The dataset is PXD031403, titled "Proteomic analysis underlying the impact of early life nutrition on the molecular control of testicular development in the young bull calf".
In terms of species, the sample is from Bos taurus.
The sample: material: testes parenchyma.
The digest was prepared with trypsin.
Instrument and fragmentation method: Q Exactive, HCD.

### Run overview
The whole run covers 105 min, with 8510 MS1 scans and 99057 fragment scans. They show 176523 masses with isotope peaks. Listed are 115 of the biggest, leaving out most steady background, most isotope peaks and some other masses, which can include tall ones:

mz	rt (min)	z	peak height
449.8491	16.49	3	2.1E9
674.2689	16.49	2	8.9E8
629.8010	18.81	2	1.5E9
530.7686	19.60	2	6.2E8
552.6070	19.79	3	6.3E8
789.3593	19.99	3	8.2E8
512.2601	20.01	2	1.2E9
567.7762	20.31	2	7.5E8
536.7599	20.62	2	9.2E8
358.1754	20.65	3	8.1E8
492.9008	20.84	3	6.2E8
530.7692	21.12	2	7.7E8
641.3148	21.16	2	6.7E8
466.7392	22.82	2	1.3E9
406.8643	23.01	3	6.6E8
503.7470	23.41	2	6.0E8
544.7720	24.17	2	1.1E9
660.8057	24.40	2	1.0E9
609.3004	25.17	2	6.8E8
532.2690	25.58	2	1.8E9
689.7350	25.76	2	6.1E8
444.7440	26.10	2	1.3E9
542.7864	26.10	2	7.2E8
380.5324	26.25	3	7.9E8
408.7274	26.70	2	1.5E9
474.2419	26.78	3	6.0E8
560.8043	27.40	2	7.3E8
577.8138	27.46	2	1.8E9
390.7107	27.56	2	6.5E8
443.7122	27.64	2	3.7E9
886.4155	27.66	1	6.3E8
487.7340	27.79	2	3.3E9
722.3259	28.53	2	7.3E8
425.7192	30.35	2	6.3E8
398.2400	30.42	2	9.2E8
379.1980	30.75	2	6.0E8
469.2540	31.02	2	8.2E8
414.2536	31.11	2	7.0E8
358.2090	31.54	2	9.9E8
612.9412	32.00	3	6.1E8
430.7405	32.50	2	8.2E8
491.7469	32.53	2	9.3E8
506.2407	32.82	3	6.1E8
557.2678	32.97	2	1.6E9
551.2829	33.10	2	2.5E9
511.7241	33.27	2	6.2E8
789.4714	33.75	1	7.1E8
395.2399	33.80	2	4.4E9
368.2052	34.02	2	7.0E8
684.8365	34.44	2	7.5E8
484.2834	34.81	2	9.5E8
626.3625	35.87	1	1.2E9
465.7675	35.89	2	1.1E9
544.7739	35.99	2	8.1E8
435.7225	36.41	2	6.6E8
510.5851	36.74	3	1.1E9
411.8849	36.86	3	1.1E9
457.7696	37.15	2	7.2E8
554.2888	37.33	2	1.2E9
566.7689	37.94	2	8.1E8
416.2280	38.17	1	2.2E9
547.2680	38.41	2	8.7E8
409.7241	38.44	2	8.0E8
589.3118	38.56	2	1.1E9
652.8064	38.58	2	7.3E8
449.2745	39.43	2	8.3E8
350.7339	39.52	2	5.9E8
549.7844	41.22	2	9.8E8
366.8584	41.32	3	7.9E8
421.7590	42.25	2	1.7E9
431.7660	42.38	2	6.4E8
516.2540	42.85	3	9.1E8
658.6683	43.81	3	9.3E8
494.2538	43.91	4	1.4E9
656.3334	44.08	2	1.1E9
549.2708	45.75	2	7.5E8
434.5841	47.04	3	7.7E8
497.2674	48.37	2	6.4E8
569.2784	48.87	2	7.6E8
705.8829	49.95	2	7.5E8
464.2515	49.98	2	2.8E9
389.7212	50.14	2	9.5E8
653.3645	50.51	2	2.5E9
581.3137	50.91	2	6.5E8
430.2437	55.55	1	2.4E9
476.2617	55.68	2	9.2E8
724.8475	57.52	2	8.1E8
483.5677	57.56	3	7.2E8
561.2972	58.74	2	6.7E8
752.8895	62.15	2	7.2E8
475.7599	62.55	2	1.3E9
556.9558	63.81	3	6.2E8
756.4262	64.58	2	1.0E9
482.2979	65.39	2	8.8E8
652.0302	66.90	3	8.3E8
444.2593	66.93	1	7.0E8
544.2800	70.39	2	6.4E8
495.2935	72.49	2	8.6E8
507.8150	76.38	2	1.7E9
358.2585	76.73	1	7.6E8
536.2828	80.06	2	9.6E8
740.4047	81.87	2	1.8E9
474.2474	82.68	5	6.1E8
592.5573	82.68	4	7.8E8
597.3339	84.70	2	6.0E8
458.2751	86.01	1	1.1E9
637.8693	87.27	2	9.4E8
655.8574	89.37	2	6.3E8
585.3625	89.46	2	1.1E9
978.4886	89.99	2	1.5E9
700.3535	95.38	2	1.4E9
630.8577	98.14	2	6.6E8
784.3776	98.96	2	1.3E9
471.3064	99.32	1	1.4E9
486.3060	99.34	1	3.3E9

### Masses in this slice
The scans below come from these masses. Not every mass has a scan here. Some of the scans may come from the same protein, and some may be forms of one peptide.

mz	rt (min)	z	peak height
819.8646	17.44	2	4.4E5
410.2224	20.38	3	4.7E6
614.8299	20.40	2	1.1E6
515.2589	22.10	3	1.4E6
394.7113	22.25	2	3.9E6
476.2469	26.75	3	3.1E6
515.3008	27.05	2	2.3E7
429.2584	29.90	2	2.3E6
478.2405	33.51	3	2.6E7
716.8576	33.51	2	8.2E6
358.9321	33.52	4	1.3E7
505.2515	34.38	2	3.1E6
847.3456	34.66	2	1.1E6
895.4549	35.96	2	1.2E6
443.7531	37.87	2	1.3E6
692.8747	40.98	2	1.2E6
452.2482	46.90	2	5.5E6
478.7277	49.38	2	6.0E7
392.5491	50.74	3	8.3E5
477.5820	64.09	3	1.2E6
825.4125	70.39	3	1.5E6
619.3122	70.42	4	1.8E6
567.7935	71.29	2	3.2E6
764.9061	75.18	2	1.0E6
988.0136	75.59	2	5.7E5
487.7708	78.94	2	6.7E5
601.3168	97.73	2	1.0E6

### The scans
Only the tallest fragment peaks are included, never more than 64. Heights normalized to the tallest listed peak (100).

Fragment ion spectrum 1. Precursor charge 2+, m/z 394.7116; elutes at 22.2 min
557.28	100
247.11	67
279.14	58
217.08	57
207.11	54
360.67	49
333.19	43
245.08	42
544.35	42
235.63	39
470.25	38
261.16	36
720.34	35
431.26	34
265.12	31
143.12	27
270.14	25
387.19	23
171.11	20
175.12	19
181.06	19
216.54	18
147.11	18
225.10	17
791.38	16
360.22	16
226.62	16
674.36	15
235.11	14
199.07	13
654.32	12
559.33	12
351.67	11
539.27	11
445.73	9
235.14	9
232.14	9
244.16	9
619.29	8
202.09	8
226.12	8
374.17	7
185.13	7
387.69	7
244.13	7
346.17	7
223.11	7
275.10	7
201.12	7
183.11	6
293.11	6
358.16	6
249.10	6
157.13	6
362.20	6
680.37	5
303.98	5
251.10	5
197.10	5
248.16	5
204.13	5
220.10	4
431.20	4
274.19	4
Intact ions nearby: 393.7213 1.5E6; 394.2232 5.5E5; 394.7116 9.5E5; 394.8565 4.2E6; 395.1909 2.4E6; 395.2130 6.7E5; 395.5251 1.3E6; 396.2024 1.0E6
What it could be:
1. DELAVNK [firm]
Protein: B-cell receptor-associated protein (BCAP31, Q5E9F1)
Peak identities: 147.11 (y1+ +K) | 261.16 (y2+ +N) | 360.22 (y3+ +V) | 431.26 (y4+ +A) | 544.35 (y5+ +L) | 245.08 (b2+ +DE) | 358.16 (b3+ +L) | 244.13 (y2-NH3+) | 217.08 (a2+)
Apparently also in the isolation window: EYVAYSHTGR/3 at m/z 394.86, with 175.12 (y1+) | 232.14 (y2+) | 293.11 (b2+) | 333.19 (y3+) | 470.25 (y4+) | 557.28 (y5+) | 720.34 (y6+) | 791.38 (y7+)

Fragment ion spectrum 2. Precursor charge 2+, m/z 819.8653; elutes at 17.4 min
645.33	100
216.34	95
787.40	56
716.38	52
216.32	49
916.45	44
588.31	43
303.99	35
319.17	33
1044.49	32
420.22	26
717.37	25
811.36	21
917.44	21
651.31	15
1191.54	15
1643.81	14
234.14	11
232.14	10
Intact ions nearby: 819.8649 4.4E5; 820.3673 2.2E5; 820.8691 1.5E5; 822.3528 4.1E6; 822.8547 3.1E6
What it could be:
1. ATM(+15.99)QM(+15.99)QEAAGPATSGR [firm]
Protein: Rho GTPase-activating protein 36 (ARHGAP36, A7MB27)
Peak identities: 232.14 (y2+ +GR) | 319.17 (y3+ +S) | 420.22 (y4+ +T) | 588.31 (y6+ +PA) | 645.33 (y7+ +G) | 716.38 (y8+ +A) | 787.40 (y9+ +A) | 916.45 (y10+ +E) | 1044.49 (y11+ +Q) | 1191.54 (y12+ +M(+15.99)) | 651.31 (y13-H2O++) | 811.36 (precursor-NH3++)

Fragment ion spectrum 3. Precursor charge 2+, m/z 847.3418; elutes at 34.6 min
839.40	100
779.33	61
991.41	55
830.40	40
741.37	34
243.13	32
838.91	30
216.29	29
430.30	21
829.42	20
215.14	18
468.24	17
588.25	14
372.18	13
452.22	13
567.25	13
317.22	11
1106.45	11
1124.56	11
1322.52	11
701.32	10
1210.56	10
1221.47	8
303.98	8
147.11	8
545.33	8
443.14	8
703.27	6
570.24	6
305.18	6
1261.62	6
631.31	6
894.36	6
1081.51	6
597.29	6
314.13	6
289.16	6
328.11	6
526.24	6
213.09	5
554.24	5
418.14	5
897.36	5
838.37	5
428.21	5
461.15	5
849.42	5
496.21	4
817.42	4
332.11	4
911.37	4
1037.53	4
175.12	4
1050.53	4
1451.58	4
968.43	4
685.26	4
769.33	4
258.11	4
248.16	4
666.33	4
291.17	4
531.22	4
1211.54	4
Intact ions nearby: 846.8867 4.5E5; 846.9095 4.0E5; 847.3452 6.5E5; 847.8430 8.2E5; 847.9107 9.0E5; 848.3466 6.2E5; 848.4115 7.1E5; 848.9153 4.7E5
What it could be:
1. LEETDDPDPDDYGGR [firm]
Protein: Calpain-1 catalytic subunit (CAPN1, Q27970)
Peak identities: 175.12 (y1+ +R) | 289.16 (y3+ +GG) | 452.22 (y4+ +Y) | 567.25 (y5+ +D) | 779.33 (y7+ +PD) | 894.36 (y8+ +D) | 991.41 (y9+ +P) | 496.21 (y9++) | 1106.45 (y10+ +D) | 1221.47 (y11+ +D) | 1322.52 (y12+ +T) | 243.13 (b2+ +LE) | 372.18 (b3+ +E) | 588.25 (b5+ +TD) | 703.27 (b6+ +D) | 570.24 (b5-H2O+) | 685.26 (b6-H2O+) | 215.14 (a2+) | 328.11 (int DDP) | 332.11 (int TDD) | 443.14 (int DDPD) | 461.15 (int ETDD)
Apparently also in the isolation window: QGTFHSQQALEYGTK/2 at m/z 847.91, with 147.11 (y1+) | 248.16 (y2+) | 305.18 (y3+) | 468.24 (y4+) | 597.29 (y5+) | 1037.53 (y9+) | 1124.56 (y10+) | 1261.62 (y11+)

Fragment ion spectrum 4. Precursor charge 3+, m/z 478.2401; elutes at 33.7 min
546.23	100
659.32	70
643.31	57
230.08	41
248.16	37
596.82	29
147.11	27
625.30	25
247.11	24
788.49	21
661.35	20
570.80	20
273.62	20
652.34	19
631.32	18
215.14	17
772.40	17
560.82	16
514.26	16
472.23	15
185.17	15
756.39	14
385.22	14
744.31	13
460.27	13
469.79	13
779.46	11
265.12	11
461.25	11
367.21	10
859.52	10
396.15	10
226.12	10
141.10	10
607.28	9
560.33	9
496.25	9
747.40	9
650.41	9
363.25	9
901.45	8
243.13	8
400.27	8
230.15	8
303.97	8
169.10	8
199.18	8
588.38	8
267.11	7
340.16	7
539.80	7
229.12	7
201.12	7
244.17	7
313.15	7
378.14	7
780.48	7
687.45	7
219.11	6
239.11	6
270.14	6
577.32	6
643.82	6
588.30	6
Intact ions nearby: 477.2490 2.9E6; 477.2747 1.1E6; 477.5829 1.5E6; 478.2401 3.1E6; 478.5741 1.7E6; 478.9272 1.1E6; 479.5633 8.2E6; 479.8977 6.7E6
What it could be:
1. EYDRLLEEHTK [firm]
Protein: B-cell receptor-associated protein (BCAP31, Q5E9F1)
Peak identities: 147.11 (y1+ +K) | 248.16 (y2+ +T) | 385.22 (y3+ +H) | 514.26 (y4+ +E) | 643.31 (y5+ +E) | 756.39 (y6+ +L) | 570.80 (y9++ +DRL) | 652.34 (y10++ +Y) | 230.15 (y2-H2O+) | 367.21 (y3-H2O+) | 496.25 (y4-H2O+) | 625.30 (y5-H2O+) | 313.15 (y5-H2O++) | 643.82 (y10-NH3++) | 546.23 (b4-H2O+) | 273.62 (b4-H2O++) | 659.32 (b5-H2O+) | 772.40 (b6-H2O+) | 265.12 (a2+) | 472.23 (precursor-H2O+++) | 215.14 (int LE-CO) | 239.11 (int HT) | 243.13 (int LE) | 267.11 (int EH) | 378.14 (int EEH-H2O) | 396.15 (int EEH)

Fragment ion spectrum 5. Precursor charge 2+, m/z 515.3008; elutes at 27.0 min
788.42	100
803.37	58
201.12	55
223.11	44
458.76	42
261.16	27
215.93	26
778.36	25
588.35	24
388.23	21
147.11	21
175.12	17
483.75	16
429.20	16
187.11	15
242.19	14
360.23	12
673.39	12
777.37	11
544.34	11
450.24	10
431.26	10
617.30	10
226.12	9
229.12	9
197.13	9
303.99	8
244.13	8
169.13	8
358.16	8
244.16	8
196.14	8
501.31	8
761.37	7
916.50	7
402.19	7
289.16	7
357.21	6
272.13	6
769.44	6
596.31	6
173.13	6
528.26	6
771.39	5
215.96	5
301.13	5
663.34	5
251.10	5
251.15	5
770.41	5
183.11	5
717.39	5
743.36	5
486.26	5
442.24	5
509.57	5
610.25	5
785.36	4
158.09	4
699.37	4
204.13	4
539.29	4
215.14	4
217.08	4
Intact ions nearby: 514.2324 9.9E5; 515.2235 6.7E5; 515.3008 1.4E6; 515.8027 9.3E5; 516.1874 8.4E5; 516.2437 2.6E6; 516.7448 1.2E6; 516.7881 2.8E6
Against scan 1, the neutral mass is about 241.18 Da heavier. Recurring here: scan 1's y1+, y2+, y3+, y4+ and y5+. Shifted by that mass: that scan's b2+ to 486.26 (b4+ here).
What it could be:
1. LKDELAVNK [firm]
Protein: B-cell receptor-associated protein (BCAP31, Q5E9F1)
Peak identities: 147.11 (y1+ +K) | 261.16 (y2+ +N) | 360.23 (y3+ +V) | 431.26 (y4+ +A) | 544.34 (y5+ +L) | 673.39 (y6+ +E) | 788.42 (y7+ +D) | 916.50 (y8+ +K) | 458.76 (y8++) | 242.19 (b2+ +LK) | 357.21 (b3+ +D) | 486.26 (b4+ +E) | 769.44 (b7+ +LAV) | 442.24 (b8++ +N) | 244.13 (y2-NH3+) | 770.41 (y7-H2O+) | 771.39 (y7-NH3+) | 450.24 (y8-NH3++) | 358.16 (int DEL) | 429.20 (int DELA)

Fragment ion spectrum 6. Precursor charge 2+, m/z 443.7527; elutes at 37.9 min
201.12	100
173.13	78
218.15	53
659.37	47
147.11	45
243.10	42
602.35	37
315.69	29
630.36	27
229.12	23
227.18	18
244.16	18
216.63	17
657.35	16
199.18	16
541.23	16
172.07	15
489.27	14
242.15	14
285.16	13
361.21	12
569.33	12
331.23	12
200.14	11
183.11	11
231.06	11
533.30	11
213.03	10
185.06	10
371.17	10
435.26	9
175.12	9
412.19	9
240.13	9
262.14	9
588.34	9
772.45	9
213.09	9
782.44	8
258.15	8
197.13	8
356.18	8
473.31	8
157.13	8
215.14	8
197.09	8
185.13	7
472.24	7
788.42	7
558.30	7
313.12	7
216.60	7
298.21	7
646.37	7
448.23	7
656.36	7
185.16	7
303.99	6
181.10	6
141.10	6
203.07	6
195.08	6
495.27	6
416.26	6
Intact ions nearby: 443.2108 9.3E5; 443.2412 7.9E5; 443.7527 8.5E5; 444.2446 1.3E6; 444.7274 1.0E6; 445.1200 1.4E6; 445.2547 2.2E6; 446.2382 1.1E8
What it could be:
1. NGILQVDK [firm]
Protein: Pikachurin (EGFLAM, A3KN33)
Peak identities: 147.11 (y1+ +K) | 262.14 (y2+ +D) | 361.21 (y3+ +V) | 489.27 (y4+ +Q) | 602.35 (y5+ +L) | 172.07 (b2+ +NG) | 285.16 (b3+ +I) | 472.24 (y4-NH3+)

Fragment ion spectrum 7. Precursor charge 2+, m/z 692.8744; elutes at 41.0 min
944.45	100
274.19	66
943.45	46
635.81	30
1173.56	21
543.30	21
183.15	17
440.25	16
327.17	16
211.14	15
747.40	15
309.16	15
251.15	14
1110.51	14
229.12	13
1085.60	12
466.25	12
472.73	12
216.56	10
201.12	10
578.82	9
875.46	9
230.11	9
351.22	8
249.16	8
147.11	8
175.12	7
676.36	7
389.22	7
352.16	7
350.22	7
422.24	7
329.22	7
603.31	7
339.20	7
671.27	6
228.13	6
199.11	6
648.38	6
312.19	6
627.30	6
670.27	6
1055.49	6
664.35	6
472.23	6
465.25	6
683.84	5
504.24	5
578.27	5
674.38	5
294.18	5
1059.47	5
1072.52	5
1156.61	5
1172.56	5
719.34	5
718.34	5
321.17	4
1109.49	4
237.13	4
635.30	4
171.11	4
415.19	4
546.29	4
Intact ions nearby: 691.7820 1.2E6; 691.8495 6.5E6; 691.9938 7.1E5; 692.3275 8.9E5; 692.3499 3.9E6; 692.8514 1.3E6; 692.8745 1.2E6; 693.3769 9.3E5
What it could be:
1. EVAPLQASTGGVAGK [good]
Protein: SLX9 ribosome biogenesis factor (SLX9, A0AAF6DLM2)
Peak identities: 147.11 (y1+ +K) | 676.36 (y8+) | 747.40 (y9+ +A) | 875.46 (y10+ +Q) | 1085.60 (y12+ +PL) | 543.30 (y12++) | 578.82 (y13++ +A) | 229.12 (b2+ +EV) | 201.12 (a2+)

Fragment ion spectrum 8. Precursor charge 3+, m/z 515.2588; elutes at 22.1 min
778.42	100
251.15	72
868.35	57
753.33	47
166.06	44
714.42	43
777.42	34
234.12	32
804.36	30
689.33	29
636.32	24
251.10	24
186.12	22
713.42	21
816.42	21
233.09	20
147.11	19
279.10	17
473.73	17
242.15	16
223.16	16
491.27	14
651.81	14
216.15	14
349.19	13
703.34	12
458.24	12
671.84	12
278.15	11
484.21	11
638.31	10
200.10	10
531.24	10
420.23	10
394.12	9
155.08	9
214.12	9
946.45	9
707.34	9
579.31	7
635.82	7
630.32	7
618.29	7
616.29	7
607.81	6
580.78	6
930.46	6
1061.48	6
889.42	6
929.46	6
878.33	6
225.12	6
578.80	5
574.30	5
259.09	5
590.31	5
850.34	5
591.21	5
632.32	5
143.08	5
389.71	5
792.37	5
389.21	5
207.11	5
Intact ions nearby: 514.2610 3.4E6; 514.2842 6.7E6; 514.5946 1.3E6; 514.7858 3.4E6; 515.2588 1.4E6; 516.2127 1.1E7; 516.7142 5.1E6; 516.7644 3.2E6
What it could be:
1. LQAAVDGPSDK(+57.02)KEE [speculative]
2. LQAAVDGPSDKK(+57.02)EE [speculative]
The doubt is over which residue is modified.
Protein: B-cell receptor-associated protein (BCAP31, Q5E9F1), if the peptide is right
Peak identities (best match): 590.31 (y4+) | 792.37 (y6+ +SD) | 889.42 (y7+ +P) | 946.45 (y8+ +G) | 473.73 (y8++) | 1061.48 (y9+ +D) | 531.24 (y9++) | 580.78 (y10++ +V) | 616.29 (y11++ +A) | 651.81 (y12++ +A) | 242.15 (b2+ +LQ) | 259.09 (y2-H2O+) | 225.12 (b2-NH3+) | 638.31 (b7-NH3+)

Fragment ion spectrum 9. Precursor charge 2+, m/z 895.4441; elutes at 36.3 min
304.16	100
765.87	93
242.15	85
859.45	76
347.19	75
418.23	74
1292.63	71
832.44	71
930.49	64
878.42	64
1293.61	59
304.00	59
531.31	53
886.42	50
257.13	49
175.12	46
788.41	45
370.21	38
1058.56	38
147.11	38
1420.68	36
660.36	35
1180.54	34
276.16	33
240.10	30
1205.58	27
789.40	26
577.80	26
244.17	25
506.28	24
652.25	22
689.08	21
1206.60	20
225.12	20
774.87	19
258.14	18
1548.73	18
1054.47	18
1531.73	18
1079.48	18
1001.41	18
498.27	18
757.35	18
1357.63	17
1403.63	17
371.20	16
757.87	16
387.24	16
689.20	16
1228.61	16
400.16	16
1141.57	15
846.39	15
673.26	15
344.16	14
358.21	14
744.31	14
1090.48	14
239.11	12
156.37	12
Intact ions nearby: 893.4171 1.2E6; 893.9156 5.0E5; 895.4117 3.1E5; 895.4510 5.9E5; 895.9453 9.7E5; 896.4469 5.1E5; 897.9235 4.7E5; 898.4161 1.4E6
What it could be:
1. LQQQSM(+15.99)QAAQELAAEK [firm]
Protein: Early endosome antigen 1 (EEA1, A0AAA9T7M1)
Peak identities: 147.11 (y1+ +K) | 276.16 (y2+ +E) | 347.19 (y3+ +A) | 418.23 (y4+ +A) | 531.31 (y5+ +L) | 660.36 (y6+ +E) | 788.41 (y7+ +Q) | 859.45 (y8+ +A) | 930.49 (y9+ +A) | 1058.56 (y10+ +Q) | 1205.58 (y11+ +M(+15.99)) | 1292.63 (y12+ +S) | 1420.68 (y13+ +Q) | 1548.73 (y14+ +Q) | 774.87 (y14++) | 242.15 (b2+ +LQ) | 370.21 (b3+ +Q) | 498.27 (b4+ +Q) | 258.14 (y2-H2O+) | 1228.61 (y12-CH4SO+) | 1403.63 (y13-NH3+) | 765.87 (y14-H2O++) | 225.12 (b2-NH3+) | 257.13 (int QQ) | 344.16 (int QQS)

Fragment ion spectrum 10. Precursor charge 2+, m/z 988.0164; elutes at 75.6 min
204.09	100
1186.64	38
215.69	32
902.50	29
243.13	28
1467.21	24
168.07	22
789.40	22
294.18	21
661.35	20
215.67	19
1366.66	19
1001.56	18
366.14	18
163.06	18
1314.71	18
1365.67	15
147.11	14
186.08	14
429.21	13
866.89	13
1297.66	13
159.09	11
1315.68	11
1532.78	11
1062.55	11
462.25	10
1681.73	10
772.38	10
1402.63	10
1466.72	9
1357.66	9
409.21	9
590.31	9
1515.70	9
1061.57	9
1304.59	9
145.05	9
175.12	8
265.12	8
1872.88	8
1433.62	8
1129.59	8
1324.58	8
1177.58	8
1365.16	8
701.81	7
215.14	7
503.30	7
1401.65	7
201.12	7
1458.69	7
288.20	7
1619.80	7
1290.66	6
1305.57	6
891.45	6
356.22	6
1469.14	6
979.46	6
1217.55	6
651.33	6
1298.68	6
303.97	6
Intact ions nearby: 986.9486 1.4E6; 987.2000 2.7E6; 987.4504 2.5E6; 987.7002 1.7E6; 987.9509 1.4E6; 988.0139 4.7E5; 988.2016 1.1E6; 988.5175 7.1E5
What it could be:
1. LELSSMQGQVIQAQDSLK [firm]
Protein: Early endosome antigen 1 (EEA1, A0AAA9T7M1)
Peak identities: 147.11 (y1+ +K) | 462.25 (y4+ +DSL) | 590.31 (y5+ +Q) | 661.35 (y6+ +A) | 789.40 (y7+ +Q) | 902.50 (y8+ +I) | 1001.56 (y9+ +V) | 1186.64 (y11+ +GQ) | 1314.71 (y12+ +Q) | 1532.78 (y14+ +SM) | 1619.80 (y15+ +S) | 243.13 (b2+ +LE) | 356.22 (b3+ +L) | 772.38 (y7-NH3+) | 215.14 (a2+)

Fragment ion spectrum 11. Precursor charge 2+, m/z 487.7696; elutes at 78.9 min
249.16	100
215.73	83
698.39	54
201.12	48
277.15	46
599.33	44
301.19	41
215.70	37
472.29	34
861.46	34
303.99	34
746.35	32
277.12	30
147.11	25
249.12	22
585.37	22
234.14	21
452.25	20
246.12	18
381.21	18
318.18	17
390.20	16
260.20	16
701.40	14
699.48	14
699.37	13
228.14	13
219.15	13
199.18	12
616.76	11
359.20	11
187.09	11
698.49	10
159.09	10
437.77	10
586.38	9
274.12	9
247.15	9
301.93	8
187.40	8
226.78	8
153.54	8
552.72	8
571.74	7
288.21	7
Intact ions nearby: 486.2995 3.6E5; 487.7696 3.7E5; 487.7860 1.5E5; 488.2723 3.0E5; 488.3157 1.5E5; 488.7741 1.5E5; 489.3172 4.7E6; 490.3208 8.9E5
What it could be:
1. IYVFAFSK [firm]
Protein: Semaphorin-7A (SEMA7A, A0AAA9SEK8)
Peak identities: 147.11 (y1+ +K) | 234.14 (y2+ +S) | 381.21 (y3+ +F) | 452.25 (y4+ +A) | 599.33 (y5+ +F) | 698.39 (y6+ +V) | 861.46 (y7+ +Y) | 277.15 (b2+ +IY) | 249.16 (a2+) | 318.18 (int VFA)

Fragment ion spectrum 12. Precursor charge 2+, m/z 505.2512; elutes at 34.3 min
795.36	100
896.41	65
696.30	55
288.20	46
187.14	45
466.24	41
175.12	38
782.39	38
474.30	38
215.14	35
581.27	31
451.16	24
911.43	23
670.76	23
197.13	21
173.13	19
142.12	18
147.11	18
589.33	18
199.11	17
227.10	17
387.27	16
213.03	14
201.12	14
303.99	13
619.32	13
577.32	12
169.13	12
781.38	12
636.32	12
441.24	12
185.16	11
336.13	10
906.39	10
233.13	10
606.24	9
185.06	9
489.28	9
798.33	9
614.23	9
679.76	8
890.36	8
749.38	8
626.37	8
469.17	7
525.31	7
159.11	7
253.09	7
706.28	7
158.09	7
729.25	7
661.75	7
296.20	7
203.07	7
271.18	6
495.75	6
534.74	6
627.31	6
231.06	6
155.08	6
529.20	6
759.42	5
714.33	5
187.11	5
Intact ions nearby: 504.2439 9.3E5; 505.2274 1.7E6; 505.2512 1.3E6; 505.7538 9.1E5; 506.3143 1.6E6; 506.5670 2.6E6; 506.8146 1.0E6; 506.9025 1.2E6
What it could be:
1. ITVDDYGAR [firm]
Protein: Pikachurin (EGFLAM, A3KN33)
Peak identities: 175.12 (y1+ +R) | 466.24 (y4+ +YGA) | 581.27 (y5+ +D) | 696.30 (y6+ +D) | 795.36 (y7+ +V) | 896.41 (y8+ +T) | 215.14 (b2+ +IT) | 158.09 (y1-NH3+) | 197.13 (b2-H2O+) | 296.20 (b3-H2O+) | 187.14 (a2+) | 173.13 (int TV-CO) | 201.12 (int TV) | 203.07 (int DD-CO) | 231.06 (int DD)
Apparently also in the isolation window: ESHDYDGDRPGEADSVLR/4 at m/z 505.23, with 288.20 (y2+) | 387.27 (y3+) | 469.17 (b4+) | 474.30 (y4+) | 589.33 (y5+)

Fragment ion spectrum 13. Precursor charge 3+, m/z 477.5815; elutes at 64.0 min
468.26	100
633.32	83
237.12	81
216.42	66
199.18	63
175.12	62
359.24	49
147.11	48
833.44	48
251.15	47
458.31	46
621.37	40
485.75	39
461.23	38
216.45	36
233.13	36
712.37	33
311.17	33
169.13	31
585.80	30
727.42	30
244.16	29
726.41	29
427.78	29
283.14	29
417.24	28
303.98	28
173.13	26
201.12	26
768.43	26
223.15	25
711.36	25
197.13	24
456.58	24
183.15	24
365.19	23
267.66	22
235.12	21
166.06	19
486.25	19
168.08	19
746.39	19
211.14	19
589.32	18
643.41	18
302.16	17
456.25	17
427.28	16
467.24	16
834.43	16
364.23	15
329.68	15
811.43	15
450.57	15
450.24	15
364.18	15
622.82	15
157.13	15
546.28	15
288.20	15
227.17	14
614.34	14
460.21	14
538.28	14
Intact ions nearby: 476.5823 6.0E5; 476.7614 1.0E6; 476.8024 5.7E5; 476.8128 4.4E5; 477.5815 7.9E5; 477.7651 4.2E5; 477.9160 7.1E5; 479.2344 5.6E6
What it could be:
1. M(+15.99)ISIHSLSELER [firm]
Protein: Rho GTPase-activating protein 36 (ARHGAP36, A7MB27)
Peak identities: 175.12 (y1+ +R) | 417.24 (y3+ +LE) | 546.28 (y4+ +E) | 633.32 (y5+ +S) | 746.39 (y6+ +L) | 833.44 (y7+ +S) | 485.75 (y8++ +H) | 585.80 (y10++ +SI) | 365.19 (y6-NH3++) | 197.13 (b2-CH4SO+) | 233.13 (a2+)

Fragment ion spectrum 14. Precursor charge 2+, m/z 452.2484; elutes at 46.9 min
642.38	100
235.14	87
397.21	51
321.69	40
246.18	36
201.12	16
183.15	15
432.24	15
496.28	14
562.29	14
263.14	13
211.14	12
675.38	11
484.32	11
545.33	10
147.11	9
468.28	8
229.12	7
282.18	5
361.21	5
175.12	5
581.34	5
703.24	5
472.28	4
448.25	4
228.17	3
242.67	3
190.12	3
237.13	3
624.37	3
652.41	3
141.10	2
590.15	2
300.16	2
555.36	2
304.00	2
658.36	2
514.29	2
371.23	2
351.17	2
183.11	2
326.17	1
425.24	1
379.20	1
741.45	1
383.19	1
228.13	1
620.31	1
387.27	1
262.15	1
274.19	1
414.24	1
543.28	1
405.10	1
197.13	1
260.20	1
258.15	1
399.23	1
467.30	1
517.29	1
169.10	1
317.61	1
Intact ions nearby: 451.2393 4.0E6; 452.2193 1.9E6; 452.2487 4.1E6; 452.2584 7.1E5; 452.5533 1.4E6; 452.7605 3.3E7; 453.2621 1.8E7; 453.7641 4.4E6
What it could be:
1. DLLNSVSR [good]
Protein: Annexin A7 (ANXA7, P20072)
Peak identities: 175.12 (y1+ +R) | 262.15 (y2+ +S) | 448.25 (y4+ +SV) | 562.29 (y5+ +N) | 675.38 (y6+ +L) | 229.12 (b2+ +DL) | 543.28 (b5+ +LNS) | 201.12 (a2+)

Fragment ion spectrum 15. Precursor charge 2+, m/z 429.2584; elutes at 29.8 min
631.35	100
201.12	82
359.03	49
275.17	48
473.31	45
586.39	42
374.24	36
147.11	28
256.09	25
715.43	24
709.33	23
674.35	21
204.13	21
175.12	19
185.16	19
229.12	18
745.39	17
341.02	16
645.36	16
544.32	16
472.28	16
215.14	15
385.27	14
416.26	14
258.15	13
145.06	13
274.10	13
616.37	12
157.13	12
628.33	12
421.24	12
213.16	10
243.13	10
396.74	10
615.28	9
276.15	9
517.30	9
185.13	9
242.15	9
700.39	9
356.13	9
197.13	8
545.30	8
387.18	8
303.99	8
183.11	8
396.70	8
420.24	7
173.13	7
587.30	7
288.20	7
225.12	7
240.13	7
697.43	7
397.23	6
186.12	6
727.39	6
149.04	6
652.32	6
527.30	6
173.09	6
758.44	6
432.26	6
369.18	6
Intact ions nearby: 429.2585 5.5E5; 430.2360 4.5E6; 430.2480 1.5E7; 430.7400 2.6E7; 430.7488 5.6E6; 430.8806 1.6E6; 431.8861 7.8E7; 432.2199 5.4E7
What it could be:
1. VLQIQEK [tentative]
2. VIQLQEK [tentative]
These differ only by I and L, which have the same mass.
Protein: Peroxisomal acyl-coenzyme A oxidase 1 (ACOX1, Q3SZP5)
Peak identities (best match): 147.11 (y1+ +K) | 276.15 (y2+ +E) | 517.30 (y4+ +IQ) | 645.36 (y5+ +Q) | 758.44 (y6+ +L) | 213.16 (b2+ +VL) | 258.15 (y2-H2O+) | 387.18 (y3-NH3+) | 628.33 (y5-NH3+) | 185.16 (a2+)
Apparently also in the isolation window: GSELVVAGK/2 at m/z 430.25, with 145.06 (b2+) | 204.13 (y2+) | 274.10 (b3+) | 275.17 (y3+) | 374.24 (y4+) | 473.31 (y5+) | 586.39 (y6+) | 715.43 (y7+)

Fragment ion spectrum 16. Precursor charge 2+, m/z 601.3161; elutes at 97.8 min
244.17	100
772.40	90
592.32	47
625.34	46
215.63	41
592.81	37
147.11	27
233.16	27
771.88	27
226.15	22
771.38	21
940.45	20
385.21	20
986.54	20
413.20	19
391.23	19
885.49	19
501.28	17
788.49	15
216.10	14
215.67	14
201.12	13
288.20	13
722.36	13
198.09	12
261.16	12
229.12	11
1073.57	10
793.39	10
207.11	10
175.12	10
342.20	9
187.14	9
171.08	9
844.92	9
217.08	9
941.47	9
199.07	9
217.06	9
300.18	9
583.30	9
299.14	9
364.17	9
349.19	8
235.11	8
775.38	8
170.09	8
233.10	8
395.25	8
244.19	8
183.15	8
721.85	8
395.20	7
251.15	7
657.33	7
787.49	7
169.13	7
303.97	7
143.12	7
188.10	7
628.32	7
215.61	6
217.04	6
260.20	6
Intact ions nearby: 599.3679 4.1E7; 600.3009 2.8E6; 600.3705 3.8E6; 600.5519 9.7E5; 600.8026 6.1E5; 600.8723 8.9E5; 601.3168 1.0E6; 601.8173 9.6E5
What it could be:
1. QSTLFSFFPK [firm]
Protein: DNA mismatch repair protein (MSH6, A0AAA9SZP1)
Peak identities: 147.11 (y1+ +K) | 244.17 (y2+ +P) | 391.23 (y3+ +F) | 625.34 (y5+ +SF) | 772.40 (y6+ +F) | 885.49 (y7+ +L) | 986.54 (y8+ +T) | 1073.57 (y9+ +S) | 216.10 (b2+ +QS) | 226.15 (y2-H2O+) | 198.09 (b2-H2O+) | 199.07 (b2-NH3+) | 299.14 (b3-H2O+) | 413.20 (b4-NH3+) | 793.39 (b7-H2O+) | 940.45 (b8-H2O+) | 188.10 (a2+) | 592.32 (precursor-H2O++) | 592.81 (precursor-NH3++) | 207.11 (int FS-CO) | 233.16 (int LF-CO) | 235.11 (int FS) | 261.16 (int LF)

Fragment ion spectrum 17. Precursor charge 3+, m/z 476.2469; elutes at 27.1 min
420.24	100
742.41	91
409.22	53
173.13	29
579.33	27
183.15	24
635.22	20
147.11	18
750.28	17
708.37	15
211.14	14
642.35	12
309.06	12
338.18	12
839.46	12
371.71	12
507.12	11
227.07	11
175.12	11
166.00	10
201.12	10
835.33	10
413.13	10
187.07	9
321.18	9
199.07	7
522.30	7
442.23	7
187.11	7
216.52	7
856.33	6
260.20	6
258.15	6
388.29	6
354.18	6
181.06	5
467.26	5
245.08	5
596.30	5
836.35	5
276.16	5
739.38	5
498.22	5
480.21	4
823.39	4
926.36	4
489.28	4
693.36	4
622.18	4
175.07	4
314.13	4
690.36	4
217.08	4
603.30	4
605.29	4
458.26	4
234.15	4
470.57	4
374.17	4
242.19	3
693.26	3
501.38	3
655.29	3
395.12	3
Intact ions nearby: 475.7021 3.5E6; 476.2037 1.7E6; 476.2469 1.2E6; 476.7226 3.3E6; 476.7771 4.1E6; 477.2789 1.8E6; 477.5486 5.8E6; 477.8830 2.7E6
What it could be:
1. KYM(+15.99)EENDLLKK [tentative]
Protein: B-cell receptor-associated protein (BCAP31, Q5E9F1), if the peptide is right
Peak identities: 147.11 (y1+ +K) | 388.29 (y3+ +LK) | 501.38 (y4+ +L) | 926.36 (b7+) | 470.57 (precursor-NH3+++)
Apparently also in the isolation window: EDEGIAYR/2 at m/z 476.72, with 175.12 (y1+) | 245.08 (b2+) | 338.18 (y2+) | 409.22 (y3+) | 522.30 (y4+) | 579.33 (y5+) | 708.37 (y6+)

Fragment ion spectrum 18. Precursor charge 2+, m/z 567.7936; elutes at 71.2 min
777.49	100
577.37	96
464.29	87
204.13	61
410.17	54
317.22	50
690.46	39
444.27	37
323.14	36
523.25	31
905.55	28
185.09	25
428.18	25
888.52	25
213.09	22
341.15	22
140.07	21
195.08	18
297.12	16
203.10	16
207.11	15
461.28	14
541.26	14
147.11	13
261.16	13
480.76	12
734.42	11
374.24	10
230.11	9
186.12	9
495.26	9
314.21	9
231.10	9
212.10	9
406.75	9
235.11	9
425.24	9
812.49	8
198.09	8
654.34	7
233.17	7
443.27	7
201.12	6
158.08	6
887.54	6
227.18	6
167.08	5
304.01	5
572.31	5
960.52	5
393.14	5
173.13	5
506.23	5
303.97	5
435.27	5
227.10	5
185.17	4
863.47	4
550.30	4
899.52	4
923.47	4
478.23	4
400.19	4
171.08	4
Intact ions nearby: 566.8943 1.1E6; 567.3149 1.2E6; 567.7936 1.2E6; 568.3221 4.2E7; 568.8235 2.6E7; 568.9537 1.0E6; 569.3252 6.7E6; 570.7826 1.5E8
What it could be:
1. SSPEALDFIR [good]
Protein: Rho GTPase-activating protein 36 (ARHGAP36, A7MB27)
Peak identities: 435.27 (y3+ +FIR) | 550.30 (y4+ +D) | 734.42 (y6+ +AL) | 863.47 (y7+ +E) | 960.52 (y8+ +P) | 480.76 (y8++)
Apparently also in the isolation window: ETQSIIFLGK/2 at m/z 568.32, with 147.11 (y1+) | 204.13 (y2+) | 231.10 (b2+) | 317.22 (y3+) | 464.29 (y4+) | 577.37 (y5+) | 690.46 (y6+) | 777.49 (y7+) | 905.55 (y8+)

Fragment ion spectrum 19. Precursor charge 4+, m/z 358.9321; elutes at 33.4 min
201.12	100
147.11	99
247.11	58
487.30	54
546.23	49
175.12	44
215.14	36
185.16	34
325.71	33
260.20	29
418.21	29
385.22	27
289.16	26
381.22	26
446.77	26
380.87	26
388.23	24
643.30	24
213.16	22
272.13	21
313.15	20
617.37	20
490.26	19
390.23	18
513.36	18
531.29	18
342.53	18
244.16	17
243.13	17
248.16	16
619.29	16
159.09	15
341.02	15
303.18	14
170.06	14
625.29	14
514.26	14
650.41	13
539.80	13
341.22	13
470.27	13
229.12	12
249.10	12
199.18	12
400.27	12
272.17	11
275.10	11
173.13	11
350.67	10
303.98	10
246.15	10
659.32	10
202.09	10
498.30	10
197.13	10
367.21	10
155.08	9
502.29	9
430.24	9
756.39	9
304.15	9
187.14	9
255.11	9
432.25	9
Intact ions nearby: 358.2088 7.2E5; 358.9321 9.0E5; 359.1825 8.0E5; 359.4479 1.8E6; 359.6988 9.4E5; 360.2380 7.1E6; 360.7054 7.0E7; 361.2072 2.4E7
Same neutral mass as scan 4, in a different charge state and at about the same time. The peaks in common include that scan's y1+, y2+, y3+, y4+, y5+ and y6+.
What it could be:
1. EYDRLLEEHTK [firm]
Protein: B-cell receptor-associated protein (BCAP31, Q5E9F1)
Peak identities: 147.11 (y1+ +K) | 248.16 (y2+ +T) | 385.22 (y3+ +H) | 514.26 (y4+ +E) | 643.30 (y5+ +E) | 756.39 (y6+ +L) | 342.53 (y8+++ +RL) | 380.87 (y9+++ +D) | 367.21 (y3-H2O+) | 625.29 (y5-H2O+) | 313.15 (y5-H2O++) | 275.10 (b2-H2O+) | 546.23 (b4-H2O+) | 659.32 (b5-H2O+) | 498.30 (int DRLL)

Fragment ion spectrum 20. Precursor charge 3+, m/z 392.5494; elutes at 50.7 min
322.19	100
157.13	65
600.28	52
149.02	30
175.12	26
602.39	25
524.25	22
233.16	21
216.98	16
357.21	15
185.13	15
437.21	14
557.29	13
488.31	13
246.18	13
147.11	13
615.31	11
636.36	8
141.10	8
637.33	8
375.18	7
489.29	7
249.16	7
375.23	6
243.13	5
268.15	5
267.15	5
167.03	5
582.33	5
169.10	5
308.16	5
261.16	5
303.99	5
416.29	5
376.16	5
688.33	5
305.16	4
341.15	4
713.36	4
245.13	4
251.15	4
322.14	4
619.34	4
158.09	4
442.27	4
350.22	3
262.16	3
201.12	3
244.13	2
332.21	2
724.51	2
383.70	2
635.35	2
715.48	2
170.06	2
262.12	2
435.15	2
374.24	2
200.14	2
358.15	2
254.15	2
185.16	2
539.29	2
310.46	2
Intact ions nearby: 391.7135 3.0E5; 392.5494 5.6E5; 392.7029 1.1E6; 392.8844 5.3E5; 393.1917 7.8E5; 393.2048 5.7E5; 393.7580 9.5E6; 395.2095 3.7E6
What it could be:
1. KLEADMLEVK [good]
Protein: Early endosome antigen 1 (EEA1, A0AAA9T7M1)
Peak identities: 147.11 (y1+ +K) | 246.18 (y2+ +V) | 375.23 (y3+ +E) | 488.31 (y4+ +L) | 442.27 (b4+) | 557.29 (b5+ +D) | 688.33 (b6+ +M) | 357.21 (y3-H2O+)

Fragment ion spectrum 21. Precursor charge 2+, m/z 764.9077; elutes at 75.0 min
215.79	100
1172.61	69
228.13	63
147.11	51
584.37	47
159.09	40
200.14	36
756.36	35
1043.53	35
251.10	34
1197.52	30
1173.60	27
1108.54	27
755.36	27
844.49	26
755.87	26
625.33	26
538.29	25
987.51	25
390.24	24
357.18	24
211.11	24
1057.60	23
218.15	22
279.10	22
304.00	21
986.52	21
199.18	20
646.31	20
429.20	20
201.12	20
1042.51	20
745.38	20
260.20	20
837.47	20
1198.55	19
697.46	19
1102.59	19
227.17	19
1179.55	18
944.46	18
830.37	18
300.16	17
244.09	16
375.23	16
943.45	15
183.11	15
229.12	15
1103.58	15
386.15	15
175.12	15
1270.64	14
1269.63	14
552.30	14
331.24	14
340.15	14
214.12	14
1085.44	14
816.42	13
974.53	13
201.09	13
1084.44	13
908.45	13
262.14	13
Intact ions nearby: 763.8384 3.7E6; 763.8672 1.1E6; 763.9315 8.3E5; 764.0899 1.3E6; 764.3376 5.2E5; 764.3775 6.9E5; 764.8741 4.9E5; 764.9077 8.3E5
What it could be:
1. LNEDGGVM(+15.99)LPQVLK [firm]
Protein: DNA mismatch repair protein (MSH6, A0AAA9SZP1)
Peak identities: 147.11 (y1+ +K) | 260.20 (y2+ +L) | 584.37 (y5+ +PQV) | 697.46 (y6+ +L) | 844.49 (y7+ +M(+15.99)) | 1057.60 (y10+ +GGV) | 1172.61 (y11+ +D) | 228.13 (b2+ +LN) | 357.18 (b3+ +E) | 1269.63 (b12+) | 211.11 (b2-NH3+) | 340.15 (b3-NH3+) | 200.14 (a2+) | 214.12 (int GGV) | 1270.64 (b12+ isotope)
Apparently also in the isolation window: C(+57.02)PQVVISFYEER/2 at m/z 763.87, with 175.12 (y1+) | 386.15 (b3+) | 830.37 (y6+) | 943.45 (y7+) | 1042.51 (y8+)

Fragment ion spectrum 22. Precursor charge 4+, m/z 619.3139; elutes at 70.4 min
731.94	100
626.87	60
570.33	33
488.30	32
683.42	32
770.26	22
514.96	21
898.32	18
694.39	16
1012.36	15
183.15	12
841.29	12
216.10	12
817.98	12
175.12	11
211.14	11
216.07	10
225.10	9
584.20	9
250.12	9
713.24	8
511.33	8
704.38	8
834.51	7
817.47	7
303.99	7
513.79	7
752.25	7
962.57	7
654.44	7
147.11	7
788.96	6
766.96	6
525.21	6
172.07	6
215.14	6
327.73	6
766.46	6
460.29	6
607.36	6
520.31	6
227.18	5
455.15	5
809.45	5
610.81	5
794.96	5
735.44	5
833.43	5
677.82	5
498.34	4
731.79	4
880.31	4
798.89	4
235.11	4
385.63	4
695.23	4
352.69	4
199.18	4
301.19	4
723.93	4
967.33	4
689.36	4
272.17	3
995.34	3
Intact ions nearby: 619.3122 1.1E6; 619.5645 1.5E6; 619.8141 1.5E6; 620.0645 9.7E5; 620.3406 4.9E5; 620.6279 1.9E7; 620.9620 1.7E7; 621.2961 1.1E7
What it could be:
1. SHDDEEGAGNPLILEQDRPLLR [firm]
Protein: Rho GTPase-activating protein 36 (ARHGAP36, A7MB27)
Peak identities: 175.12 (y1+ +R) | 498.34 (y4+ +PLL) | 654.44 (y5+ +R) | 327.73 (y5++) | 513.79 (y8++ +EQD) | 570.33 (y9++ +L) | 626.87 (y10++ +I) | 683.42 (y11++ +L) | 731.94 (y12++ +P) | 488.30 (y12+++) | 788.96 (y13++ +N) | 817.47 (y14++ +G) | 225.10 (b2+ +SH) | 455.15 (b4+ +DD) | 584.20 (b5+ +E) | 713.24 (b6+ +E) | 770.26 (b7+ +G) | 385.63 (b7++) | 841.29 (b8+ +A) | 898.32 (b9+ +G) | 1012.36 (b10+ +N) | 695.23 (b6-H2O+) | 752.25 (b7-H2O+) | 880.31 (b9-H2O+) | 995.34 (b10-NH3+) | 172.07 (int GN) | 183.15 (int PL-CO) | 199.18 (int LI-CO) | 211.14 (int PL) | 227.18 (int LI) | 817.98 (y14++ isotope)

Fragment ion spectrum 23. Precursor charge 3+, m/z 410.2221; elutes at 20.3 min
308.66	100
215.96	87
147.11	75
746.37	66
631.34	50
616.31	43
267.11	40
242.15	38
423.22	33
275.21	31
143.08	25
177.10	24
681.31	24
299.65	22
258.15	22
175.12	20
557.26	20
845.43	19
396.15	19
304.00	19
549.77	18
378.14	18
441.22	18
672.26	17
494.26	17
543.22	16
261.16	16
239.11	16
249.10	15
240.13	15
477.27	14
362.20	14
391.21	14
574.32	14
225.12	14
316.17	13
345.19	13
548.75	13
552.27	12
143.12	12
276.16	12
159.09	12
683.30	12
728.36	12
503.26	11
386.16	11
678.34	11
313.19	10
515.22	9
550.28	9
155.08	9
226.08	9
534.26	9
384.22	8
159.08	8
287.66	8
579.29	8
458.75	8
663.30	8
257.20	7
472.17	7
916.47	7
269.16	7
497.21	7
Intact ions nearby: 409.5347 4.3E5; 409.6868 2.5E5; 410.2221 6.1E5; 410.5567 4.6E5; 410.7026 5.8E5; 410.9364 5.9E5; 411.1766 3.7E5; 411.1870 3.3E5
What it could be:
1. LQAAVDGPSDKK [firm]
Protein: B-cell receptor-associated protein (BCAP31, Q5E9F1)
Peak identities: 147.11 (y1+ +K) | 275.21 (y2+ +K) | 477.27 (y4+ +SD) | 574.32 (y5+ +P) | 287.66 (y5++) | 631.34 (y6+ +G) | 316.17 (y6++) | 746.37 (y7+ +D) | 845.43 (y8+ +V) | 423.22 (y8++) | 916.47 (y9+ +A) | 458.75 (y9++) | 494.26 (y10++ +A) | 242.15 (b2+ +LQ) | 313.19 (b3+ +A) | 384.22 (b4+ +A) | 257.20 (y2-H2O+) | 728.36 (y7-H2O+) | 549.77 (y11-NH3++) | 225.12 (b2-NH3+)

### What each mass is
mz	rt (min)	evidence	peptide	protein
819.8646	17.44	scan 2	ATM(+15.99)QM(+15.99)QEAAGPATSGR	ARHGAP36
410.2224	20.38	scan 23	LQAAVDGPSDKK	BCAP31
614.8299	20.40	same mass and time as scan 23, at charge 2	LQAAVDGPSDKK	BCAP31
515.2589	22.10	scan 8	LQAAVDGPSDK(+57.02)KEE (only a guess)	BCAP31, if the peptide is right
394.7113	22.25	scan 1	DELAVNK	BCAP31
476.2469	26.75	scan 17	KYM(+15.99)EENDLLKK (uncertain)	BCAP31, if the peptide is right
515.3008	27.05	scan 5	LKDELAVNK	BCAP31
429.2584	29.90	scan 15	VLQIQEK (I or L uncertain)	ACOX1
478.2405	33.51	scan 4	EYDRLLEEHTK	BCAP31
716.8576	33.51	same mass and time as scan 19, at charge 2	EYDRLLEEHTK	BCAP31
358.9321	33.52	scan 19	EYDRLLEEHTK	BCAP31
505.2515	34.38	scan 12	ITVDDYGAR	EGFLAM
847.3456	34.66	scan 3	LEETDDPDPDDYGGR	CAPN1
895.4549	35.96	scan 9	LQQQSM(+15.99)QAAQELAAEK	EEA1
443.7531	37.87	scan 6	NGILQVDK	EGFLAM
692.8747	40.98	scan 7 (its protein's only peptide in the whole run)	EVAPLQASTGGVAGK	SLX9 (rests on one peptide)
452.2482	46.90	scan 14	DLLNSVSR	ANXA7
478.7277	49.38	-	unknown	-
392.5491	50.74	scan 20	KLEADMLEVK	EEA1
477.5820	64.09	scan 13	M(+15.99)ISIHSLSELER	ARHGAP36
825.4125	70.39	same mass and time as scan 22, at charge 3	SHDDEEGAGNPLILEQDRPLLR	ARHGAP36
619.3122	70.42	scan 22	SHDDEEGAGNPLILEQDRPLLR	ARHGAP36
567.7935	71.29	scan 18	SSPEALDFIR	ARHGAP36
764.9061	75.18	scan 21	LNEDGGVM(+15.99)LPQVLK	MSH6
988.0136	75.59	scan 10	LELSSMQGQVIQAQDSLK	EEA1
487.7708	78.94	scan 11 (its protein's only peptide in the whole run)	IYVFAFSK	SEMA7A (rests on one peptide)
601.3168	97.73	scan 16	QSTLFSFFPK	MSH6

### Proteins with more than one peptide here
- Scans 1, 4, 5, 19 and 23: 4 peptides of B-cell receptor-associated protein (BCAP31, Q5E9F1). These scans cover residues 190-198 and 221-243 of its 245 residues. Scans 8 and 17 may belong here too.
- Scans 2, 13, 18 and 22: 4 peptides of Rho GTPase-activating protein 36 (ARHGAP36, A7MB27). These scans cover residues 31-42, 117-132, 426-435 and 493-514 of its 530 residues.
- Scans 6 and 12: 2 peptides of Pikachurin (EGFLAM, A3KN33). These scans cover residues 715-722 and 940-948 of its 1018 residues.
- Scans 9, 10 and 20: 3 peptides of Early endosome antigen 1 (EEA1, A0AAA9T7M1). These scans cover residues 789-798, 986-1003 and 1051-1066 of its 1466 residues.
- Scans 16 and 21: 2 peptides of DNA mismatch repair protein (MSH6, A0AAA9SZP1). These scans cover residues 4-13 and 664-677 of its 1378 residues.